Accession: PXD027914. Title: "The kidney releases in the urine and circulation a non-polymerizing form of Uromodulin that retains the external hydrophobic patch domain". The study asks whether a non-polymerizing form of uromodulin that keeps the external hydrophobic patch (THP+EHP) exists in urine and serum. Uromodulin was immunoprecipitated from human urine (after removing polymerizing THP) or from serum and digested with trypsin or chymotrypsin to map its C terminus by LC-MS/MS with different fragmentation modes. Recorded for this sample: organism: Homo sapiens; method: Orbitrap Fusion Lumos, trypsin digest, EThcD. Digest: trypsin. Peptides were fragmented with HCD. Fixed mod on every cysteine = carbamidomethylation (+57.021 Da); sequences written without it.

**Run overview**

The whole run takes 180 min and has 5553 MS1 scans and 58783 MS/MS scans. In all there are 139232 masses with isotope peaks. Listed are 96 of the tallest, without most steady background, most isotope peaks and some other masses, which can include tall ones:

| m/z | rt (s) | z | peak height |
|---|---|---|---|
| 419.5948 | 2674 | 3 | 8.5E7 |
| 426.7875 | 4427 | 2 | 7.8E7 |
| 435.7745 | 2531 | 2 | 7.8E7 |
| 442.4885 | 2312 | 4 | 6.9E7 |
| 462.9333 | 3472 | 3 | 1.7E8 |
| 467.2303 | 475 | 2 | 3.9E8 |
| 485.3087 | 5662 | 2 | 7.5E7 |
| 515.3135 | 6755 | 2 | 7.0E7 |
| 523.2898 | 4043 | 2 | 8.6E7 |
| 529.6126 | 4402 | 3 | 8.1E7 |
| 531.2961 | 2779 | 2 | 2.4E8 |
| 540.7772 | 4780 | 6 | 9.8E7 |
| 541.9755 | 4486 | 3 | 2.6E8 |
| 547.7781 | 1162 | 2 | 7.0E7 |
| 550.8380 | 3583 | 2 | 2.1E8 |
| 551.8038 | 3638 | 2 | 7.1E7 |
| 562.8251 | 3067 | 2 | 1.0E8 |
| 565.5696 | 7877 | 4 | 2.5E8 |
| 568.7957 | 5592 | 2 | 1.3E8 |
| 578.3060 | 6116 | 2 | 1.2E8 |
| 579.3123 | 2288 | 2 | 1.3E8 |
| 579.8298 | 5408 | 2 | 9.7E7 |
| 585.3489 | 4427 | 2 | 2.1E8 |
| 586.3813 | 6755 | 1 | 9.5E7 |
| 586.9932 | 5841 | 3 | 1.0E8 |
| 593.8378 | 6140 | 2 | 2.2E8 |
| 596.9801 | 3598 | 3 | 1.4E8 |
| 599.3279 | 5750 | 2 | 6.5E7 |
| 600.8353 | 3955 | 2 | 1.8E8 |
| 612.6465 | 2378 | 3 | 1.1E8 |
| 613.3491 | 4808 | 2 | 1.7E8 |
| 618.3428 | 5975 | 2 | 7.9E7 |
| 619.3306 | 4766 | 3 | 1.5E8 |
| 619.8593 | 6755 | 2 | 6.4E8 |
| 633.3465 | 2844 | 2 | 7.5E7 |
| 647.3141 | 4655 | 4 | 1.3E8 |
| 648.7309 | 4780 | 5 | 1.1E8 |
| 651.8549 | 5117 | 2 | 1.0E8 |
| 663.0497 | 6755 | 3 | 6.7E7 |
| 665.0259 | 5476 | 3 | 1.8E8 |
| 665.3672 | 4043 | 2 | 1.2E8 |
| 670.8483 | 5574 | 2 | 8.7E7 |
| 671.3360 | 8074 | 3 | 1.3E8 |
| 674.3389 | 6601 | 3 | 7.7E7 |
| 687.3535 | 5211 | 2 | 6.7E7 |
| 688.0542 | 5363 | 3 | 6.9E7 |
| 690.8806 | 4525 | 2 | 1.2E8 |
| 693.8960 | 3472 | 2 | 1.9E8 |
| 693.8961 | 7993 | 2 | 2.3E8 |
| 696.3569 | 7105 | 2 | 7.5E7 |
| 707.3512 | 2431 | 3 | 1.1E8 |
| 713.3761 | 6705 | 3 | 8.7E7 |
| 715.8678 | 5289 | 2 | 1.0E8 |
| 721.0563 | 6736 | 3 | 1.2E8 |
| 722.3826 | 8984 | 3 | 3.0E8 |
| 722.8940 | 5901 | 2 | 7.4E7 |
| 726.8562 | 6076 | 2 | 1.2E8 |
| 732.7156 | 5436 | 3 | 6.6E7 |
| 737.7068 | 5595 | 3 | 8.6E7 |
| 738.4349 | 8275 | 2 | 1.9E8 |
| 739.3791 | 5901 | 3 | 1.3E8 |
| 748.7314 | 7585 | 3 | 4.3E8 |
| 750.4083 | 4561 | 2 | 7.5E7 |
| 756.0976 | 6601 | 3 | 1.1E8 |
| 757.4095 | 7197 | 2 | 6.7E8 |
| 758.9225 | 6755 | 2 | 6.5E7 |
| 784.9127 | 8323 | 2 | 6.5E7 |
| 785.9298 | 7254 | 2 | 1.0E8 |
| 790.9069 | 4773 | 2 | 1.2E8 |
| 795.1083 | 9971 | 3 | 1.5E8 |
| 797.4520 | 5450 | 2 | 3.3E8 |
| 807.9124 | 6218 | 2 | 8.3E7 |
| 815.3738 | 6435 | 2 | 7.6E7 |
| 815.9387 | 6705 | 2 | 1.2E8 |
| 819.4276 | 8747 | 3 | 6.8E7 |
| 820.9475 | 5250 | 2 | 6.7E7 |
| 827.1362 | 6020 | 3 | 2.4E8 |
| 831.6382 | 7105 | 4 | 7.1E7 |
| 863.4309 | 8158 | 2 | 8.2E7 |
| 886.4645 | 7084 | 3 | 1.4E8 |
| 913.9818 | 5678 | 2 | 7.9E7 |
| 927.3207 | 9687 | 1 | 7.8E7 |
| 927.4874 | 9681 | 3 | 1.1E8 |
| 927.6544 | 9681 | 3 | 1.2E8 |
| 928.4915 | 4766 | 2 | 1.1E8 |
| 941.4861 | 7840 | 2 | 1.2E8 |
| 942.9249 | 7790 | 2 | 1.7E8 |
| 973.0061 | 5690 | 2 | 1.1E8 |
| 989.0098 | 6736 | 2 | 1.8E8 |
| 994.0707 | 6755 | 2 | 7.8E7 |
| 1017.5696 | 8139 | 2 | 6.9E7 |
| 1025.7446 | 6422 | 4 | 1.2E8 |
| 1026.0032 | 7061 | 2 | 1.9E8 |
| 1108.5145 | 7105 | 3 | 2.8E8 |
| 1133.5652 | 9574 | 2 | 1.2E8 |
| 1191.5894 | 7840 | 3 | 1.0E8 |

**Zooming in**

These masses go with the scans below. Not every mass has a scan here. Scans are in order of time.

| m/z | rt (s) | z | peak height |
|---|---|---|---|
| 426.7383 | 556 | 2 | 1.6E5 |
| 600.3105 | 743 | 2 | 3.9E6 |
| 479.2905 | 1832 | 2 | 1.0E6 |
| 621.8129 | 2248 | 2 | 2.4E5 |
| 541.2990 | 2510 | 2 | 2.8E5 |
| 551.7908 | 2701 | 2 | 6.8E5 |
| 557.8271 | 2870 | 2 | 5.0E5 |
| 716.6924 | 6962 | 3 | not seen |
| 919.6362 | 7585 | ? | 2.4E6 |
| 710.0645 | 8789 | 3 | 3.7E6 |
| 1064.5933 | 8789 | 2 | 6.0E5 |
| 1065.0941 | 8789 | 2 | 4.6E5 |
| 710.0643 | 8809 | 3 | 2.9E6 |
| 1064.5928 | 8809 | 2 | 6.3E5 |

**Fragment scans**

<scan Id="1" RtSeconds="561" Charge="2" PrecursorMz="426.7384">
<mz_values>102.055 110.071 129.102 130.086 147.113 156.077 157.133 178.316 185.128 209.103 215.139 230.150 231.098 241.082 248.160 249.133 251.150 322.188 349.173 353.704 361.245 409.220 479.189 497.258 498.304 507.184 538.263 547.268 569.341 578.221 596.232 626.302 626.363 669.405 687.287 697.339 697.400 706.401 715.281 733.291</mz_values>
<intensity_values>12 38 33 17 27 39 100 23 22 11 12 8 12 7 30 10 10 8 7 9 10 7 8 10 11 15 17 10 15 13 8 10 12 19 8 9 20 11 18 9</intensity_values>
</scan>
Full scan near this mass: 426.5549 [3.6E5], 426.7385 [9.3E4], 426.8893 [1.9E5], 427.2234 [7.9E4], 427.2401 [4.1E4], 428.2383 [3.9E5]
Putative peptide: LRVDAAAH
Confidence: 35%
Identified fragments: imm. H (110.071) | y(1)+ (156.077) | y(2)-H2O+ (209.103) | b(6)+ (626.363) | a(7)+ (669.405) | b(7)+ (697.400)
Probable co-eluting peptide: ALEEEHAHLTK, charge 3, m/z 426.55; its peaks: y(1)+ (147.113) | b(2)+ (185.128) | y(2)+ (248.160) | y(3)+ (361.245) | y(4)+ (498.304) | y(5)+ (569.341) | y(6)+ (706.401)

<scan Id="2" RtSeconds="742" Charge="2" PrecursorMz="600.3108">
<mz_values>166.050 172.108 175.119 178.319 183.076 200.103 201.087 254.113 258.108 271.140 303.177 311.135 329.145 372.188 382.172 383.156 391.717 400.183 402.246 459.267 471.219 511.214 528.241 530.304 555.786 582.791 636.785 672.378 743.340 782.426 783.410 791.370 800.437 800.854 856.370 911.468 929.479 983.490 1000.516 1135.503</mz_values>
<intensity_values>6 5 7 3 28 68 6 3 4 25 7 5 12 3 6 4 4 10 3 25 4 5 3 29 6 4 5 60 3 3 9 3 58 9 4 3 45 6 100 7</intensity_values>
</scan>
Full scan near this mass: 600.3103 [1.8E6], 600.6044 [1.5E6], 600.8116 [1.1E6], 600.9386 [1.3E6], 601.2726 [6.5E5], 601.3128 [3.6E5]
Putative peptide: AQAEQAAAGVQR
Confidence: 99%
Identified fragments: a(2)+ (172.108) | y(1)+ (175.119) | b(2)-NH3+ (183.076) | b(2)+ (200.103) | int(AE) (201.087) | b(3)-NH3+ (254.113) | int(EQ) (258.108) | b(3)+ (271.140) | y(2)+ (303.177) | int(QAE-H2O) (311.135) | int(QAE) (329.145) | a(4)+ (372.188) | b(4)-H2O+ (382.172) | b(4)-NH3+ (383.156) | b(4)+ (400.183) | y(3)+ (402.246) | y(4)+ (459.267) | b(5)-NH3+ (511.214) | b(5)+ (528.241) | y(5)+ (530.304) | y(11)-H2O++ (555.786) | y(7)+ (672.378) | y(8)-NH3+ (783.410) | y(8)+ (800.437) | y(9)-H2O+ (911.468) | y(9)+ (929.479) | y(10)-NH3+ (983.490) | y(10)+ (1000.516)

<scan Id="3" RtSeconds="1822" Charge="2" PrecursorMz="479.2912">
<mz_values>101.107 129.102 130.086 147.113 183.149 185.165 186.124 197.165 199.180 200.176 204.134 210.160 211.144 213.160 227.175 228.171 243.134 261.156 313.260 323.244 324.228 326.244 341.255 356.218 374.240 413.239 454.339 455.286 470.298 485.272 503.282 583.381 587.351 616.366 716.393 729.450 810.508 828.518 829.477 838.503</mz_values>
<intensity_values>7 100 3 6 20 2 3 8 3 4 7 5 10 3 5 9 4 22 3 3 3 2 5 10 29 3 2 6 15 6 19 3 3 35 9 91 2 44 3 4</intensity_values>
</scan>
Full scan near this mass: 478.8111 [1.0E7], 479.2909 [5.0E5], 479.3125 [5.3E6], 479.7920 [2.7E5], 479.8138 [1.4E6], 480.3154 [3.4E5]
Putative peptide: KLENIVNK
Confidence: 90%
Identified fragments: a(1)+ (101.107) | y(1)-H2O+ (129.102) | y(1)-NH3+ (130.086) | y(1)+ (147.113) | y(2)+ (261.156) | b(4)+ (485.272) | y(5)+ (587.351) | y(6)+ (716.393) | y(7)+ (829.477)

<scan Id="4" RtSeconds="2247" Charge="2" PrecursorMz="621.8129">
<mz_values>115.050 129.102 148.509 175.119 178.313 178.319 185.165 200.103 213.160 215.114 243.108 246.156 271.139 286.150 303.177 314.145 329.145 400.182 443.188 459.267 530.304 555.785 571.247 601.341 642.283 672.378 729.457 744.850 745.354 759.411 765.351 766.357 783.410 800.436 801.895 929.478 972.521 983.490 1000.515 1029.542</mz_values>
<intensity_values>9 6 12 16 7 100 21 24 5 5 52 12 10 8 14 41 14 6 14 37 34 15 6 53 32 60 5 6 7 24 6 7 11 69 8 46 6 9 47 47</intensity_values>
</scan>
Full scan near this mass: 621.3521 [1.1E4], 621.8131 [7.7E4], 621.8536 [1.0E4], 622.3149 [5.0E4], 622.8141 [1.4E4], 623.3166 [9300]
Against scan 2, this peptide measures about 43.00 Da heavier. Shared peaks include scan 2's y(1)+, y(2)+, y(4)+, y(5)+, y(7)+, y(8)+, y(9)+ and y(10)+. Shifted by that mass: that scan's b(2)+ to 243.108, b(3)+ to 314.145, b(4)+ to 443.188, b(5)+ to 571.247.
Putative peptide: (carb)-AQAEQAAAGVQR
Confidence: 90%
Identified fragments: b(1)+ (115.050) | y(1)+ (175.119) | int(QA) (200.103) | a(2)+ (215.114) | b(2)+ (243.108) | int(QAA) (271.139) | a(3)+ (286.150) | y(2)+ (303.177) | b(3)+ (314.145) | int(QAE) (329.145) | int(AEQA) (400.182) | b(4)+ (443.188) | y(4)+ (459.267) | y(5)+ (530.304) | y(11)-H2O++ (555.785) | b(5)+ (571.247) | y(6)+ (601.341) | b(6)+ (642.283) | y(7)+ (672.378) | y(8)-NH3+ (783.410) | y(8)+ (800.436) | y(9)+ (929.478) | y(10)-NH3+ (983.490) | y(10)+ (1000.515)

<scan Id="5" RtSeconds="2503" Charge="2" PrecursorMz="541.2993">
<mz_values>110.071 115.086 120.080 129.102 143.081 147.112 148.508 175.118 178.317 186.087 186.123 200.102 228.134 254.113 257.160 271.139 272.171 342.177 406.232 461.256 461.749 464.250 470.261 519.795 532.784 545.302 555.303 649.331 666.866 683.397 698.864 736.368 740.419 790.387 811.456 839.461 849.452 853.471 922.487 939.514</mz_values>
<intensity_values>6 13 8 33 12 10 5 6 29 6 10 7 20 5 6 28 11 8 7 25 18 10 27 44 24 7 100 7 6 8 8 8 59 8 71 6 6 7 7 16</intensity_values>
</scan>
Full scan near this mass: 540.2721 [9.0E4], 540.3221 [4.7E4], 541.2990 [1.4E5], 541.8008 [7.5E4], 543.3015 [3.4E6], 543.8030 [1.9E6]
Putative peptide: (carb)-VQAGKPWPR
Confidence: 85%
Identified fragments: a(1)+ (115.086) | b(1)+ (143.081) | y(1)+ (175.118) | int(GK) (186.123) | int(QA) (200.102) | b(2)-NH3+ (254.113) | int(AGK) (257.160) | b(2)+ (271.139) | y(2)+ (272.171) | b(3)+ (342.177) | y(7)++ (406.232) | y(8)-NH3++ (461.749) | y(8)++ (470.261) | precursor-NH3++ (532.784) | y(4)+ (555.303) | y(5)+ (683.397) | y(6)+ (740.419) | y(7)+ (811.456) | y(8)-NH3+ (922.487) | y(8)+ (939.514)

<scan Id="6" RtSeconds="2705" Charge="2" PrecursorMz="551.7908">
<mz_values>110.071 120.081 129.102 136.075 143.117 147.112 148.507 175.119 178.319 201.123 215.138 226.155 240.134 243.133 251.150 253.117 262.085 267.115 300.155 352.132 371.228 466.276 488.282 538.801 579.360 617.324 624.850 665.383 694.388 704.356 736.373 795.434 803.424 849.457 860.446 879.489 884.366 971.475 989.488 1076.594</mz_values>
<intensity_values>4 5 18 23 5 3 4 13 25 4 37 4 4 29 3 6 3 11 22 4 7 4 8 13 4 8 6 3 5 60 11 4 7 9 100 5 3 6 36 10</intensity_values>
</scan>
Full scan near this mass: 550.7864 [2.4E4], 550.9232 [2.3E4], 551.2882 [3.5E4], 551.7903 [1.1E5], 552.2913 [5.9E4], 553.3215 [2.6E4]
Putative peptide: not identified

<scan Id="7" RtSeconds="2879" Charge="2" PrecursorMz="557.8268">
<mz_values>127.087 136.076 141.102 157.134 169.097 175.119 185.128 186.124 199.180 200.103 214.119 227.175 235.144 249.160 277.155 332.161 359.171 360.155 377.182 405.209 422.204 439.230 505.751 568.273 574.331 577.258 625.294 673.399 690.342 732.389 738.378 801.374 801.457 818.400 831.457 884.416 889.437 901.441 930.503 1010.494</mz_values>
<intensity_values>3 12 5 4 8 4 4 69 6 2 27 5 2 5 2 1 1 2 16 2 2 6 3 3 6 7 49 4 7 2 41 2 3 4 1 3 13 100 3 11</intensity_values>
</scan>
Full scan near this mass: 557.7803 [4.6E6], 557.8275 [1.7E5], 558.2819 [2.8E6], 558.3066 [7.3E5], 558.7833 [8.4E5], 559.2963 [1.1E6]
Putative peptide: IAVVLSAEQGK
Confidence: 90%
Identified fragments: a(2)+ (157.134) | b(2)+ (185.128) | y(2)-H2O+ (186.124) | y(7)+ (732.389) | y(8)+ (831.457)
Probable co-eluting peptide: LLAQLGDTER, charge 2, m/z 558.31; its peaks: y(1)+ (175.119) | b(2)+ (227.175) | y(3)+ (405.209) | y(5)+ (577.258) | y(6)+ (690.342) | y(7)+ (818.400) | y(8)+ (889.437)

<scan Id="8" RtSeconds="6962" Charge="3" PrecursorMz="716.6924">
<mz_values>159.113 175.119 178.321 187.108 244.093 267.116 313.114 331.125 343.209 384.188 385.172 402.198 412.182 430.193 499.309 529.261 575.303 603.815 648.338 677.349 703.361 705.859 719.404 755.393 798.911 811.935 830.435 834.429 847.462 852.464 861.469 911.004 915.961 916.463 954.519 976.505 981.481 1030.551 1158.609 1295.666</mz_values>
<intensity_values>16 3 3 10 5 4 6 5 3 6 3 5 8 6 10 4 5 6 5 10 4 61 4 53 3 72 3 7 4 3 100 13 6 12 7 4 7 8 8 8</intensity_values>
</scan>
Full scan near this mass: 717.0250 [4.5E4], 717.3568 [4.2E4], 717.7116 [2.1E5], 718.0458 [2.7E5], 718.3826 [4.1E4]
Putative peptide: SVMYAMAVHQLSDELVQAR
Confidence: 99%
Identified fragments: a(2)+ (159.113) | y(1)+ (175.119) | b(2)+ (187.108) | y(11)++ (648.338) | y(14)++ (798.911) | y(7)+ (830.435) | y(15)++ (834.429) | y(16)++ (915.961) | y(16)++ 13C (916.463) | y(17)++ (981.481) | y(9)+ (1030.551) | y(10)+ (1158.609) | y(11)+ (1295.666)

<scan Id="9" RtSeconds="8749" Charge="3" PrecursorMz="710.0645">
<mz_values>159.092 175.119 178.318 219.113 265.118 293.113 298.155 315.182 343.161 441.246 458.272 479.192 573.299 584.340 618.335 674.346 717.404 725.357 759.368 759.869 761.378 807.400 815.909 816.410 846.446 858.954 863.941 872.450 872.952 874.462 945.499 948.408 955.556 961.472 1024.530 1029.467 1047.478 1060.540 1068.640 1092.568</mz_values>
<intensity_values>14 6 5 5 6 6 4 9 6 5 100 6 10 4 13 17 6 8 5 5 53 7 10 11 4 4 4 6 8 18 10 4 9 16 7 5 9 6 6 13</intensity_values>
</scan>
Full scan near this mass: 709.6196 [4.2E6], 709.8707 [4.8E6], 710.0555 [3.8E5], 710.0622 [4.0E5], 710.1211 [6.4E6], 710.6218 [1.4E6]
Putative peptide: KITANTVGLGLVDEVGSWLR
Confidence: 90%
Identified fragments: imm. W (159.092) | y(1)+ (175.119) | b(6)++ (315.182) | y(5)+ (618.335) | y(6)+ (717.404) | y(7)+ (846.446) | b(10)+ (955.556) | y(8)+ (961.472) | y(9)+ (1060.540) | b(11)+ (1068.640)

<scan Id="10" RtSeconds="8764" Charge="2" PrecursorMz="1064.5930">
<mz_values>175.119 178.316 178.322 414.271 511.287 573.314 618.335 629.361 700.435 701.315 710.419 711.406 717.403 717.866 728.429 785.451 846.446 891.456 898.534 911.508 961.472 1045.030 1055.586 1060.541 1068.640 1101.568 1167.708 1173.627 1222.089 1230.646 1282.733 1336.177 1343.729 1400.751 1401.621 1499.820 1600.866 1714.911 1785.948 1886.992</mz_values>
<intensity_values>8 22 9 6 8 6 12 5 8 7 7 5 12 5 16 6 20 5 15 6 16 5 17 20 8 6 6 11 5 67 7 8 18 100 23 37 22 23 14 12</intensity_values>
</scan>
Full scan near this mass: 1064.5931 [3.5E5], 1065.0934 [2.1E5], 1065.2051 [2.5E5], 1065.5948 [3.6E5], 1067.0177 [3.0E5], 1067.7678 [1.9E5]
Same neutral mass as scan 9, in a different charge state and at about the same time. The peaks in common include that scan's b(11)+, y(1)+, y(5)+, y(6)+, y(7)+, y(8)+ and y(9)+.
Putative peptide: KITANTVGLGLVDEVGSWLR
Confidence: 99%
Identified fragments: y(1)+ (175.119) | b(4)+ (414.271) | b(5)-NH3+ (511.287) | y(5)+ (618.335) | b(6)+ (629.361) | a(7)+ (700.435) | b(7)-H2O+ (710.419) | b(7)-NH3+ (711.406) | y(6)+ (717.403) | b(7)+ (728.429) | b(8)+ (785.451) | y(7)+ (846.446) | b(9)+ (898.534) | y(8)+ (961.472) | precursor-H2O++ (1055.586) | y(9)+ (1060.541) | b(11)+ (1068.640) | b(12)+ (1167.708) | y(10)+ (1173.627) | y(11)+ (1230.646) | b(13)+ (1282.733) | y(12)+ (1343.729) | y(13)+ (1400.751) | y(14)+ (1499.820) | y(15)+ (1600.866) | y(16)+ (1714.911) | y(17)+ (1785.948) | y(18)+ (1886.992)

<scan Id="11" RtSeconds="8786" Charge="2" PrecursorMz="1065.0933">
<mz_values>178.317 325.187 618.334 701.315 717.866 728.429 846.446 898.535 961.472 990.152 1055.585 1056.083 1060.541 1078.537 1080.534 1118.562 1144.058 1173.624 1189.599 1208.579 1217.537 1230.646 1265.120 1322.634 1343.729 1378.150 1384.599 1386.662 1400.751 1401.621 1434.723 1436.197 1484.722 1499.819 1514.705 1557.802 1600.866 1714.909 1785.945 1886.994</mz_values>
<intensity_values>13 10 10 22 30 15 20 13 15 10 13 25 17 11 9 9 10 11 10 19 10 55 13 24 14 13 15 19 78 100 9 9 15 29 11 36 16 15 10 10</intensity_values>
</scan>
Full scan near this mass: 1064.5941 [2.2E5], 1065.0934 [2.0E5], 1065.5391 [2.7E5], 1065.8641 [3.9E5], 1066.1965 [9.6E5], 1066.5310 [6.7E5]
Putative peptide: KITANTVGLGLVDEVGSWLR isolated at M+1
Confidence: 99%
Identified fragments: y(5)+ (618.334) | b(7)+ (728.429) | y(7)+ (846.446) | b(9)+ (898.535) | y(8)+ (961.472) | precursor-H2O++ (1055.585) | precursor-NH3++ (1056.083) | y(9)+ (1060.541) | y(10)+ (1173.624) | y(11)+ (1230.646) | y(12)+ (1343.729) | y(13)+ (1400.751) | y(14)+ (1499.819) | y(15)+ (1600.866) | y(16)+ (1714.909) | y(17)+ (1785.945) | y(18)+ (1886.994)

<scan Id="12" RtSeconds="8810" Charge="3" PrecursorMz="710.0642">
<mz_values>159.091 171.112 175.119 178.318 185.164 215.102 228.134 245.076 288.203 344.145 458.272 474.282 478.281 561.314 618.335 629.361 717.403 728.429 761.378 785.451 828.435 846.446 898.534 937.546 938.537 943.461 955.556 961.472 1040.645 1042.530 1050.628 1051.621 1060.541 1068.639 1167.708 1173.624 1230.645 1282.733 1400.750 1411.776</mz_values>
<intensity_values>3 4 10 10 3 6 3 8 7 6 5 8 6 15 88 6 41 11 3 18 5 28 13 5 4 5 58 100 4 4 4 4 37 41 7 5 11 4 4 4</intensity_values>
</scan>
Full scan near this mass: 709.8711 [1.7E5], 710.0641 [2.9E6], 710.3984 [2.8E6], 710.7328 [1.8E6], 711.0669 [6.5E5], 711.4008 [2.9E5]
Same neutral mass as scan 10, in a different charge state. Shared peaks include that scan's y(5)+, y(6)+, y(7)+, y(8)+, y(9)+, y(10)+, y(11)+ and y(13)+.
Putative peptide: KITANTVGLGLVDEVGSWLR
Confidence: 99%
Identified fragments: imm. W (159.091) | int(GL) (171.112) | y(1)+ (175.119) | int(VD) (215.102) | int(GLG) (228.134) | int(DE) (245.076) | y(2)+ (288.203) | int(VDE) (344.145) | y(3)+ (474.282) | b(10)++ (478.281) | y(4)+ (561.314) | y(5)+ (618.335) | b(6)+ (629.361) | y(6)+ (717.403) | b(7)+ (728.429) | b(8)+ (785.451) | y(7)-H2O+ (828.435) | y(7)+ (846.446) | b(9)+ (898.534) | b(10)-H2O+ (937.546) | b(10)-NH3+ (938.537) | y(8)-H2O+ (943.461) | b(10)+ (955.556) | y(8)+ (961.472) | a(11)+ (1040.645) | y(9)-H2O+ (1042.530) | b(11)-H2O+ (1050.628) | b(11)-NH3+ (1051.621) | y(9)+ (1060.541) | b(11)+ (1068.639) | b(12)+ (1167.708) | y(10)+ (1173.624) | y(11)+ (1230.645) | b(13)+ (1282.733) | y(13)+ (1400.750) | b(14)+ (1411.776)

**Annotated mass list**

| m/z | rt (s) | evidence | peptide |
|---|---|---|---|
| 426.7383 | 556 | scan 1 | LRVDAAAH (only a guess) |
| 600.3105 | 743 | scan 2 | AQAEQAAAGVQR |
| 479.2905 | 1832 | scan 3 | KLENIVNK |
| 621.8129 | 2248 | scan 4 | (carb)-AQAEQAAAGVQR |
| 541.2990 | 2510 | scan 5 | (carb)-VQAGKPWPR |
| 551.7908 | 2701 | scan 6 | unassigned |
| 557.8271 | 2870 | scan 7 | IAVVLSAEQGK |
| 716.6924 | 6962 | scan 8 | SVMYAMAVHQLSDELVQAR |
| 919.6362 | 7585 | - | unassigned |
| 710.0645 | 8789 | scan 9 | KITANTVGLGLVDEVGSWLR |
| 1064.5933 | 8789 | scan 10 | KITANTVGLGLVDEVGSWLR |
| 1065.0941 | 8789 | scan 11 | KITANTVGLGLVDEVGSWLR isolated at M+1 |
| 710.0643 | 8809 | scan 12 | KITANTVGLGLVDEVGSWLR |
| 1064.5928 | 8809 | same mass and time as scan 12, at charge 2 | KITANTVGLGLVDEVGSWLR |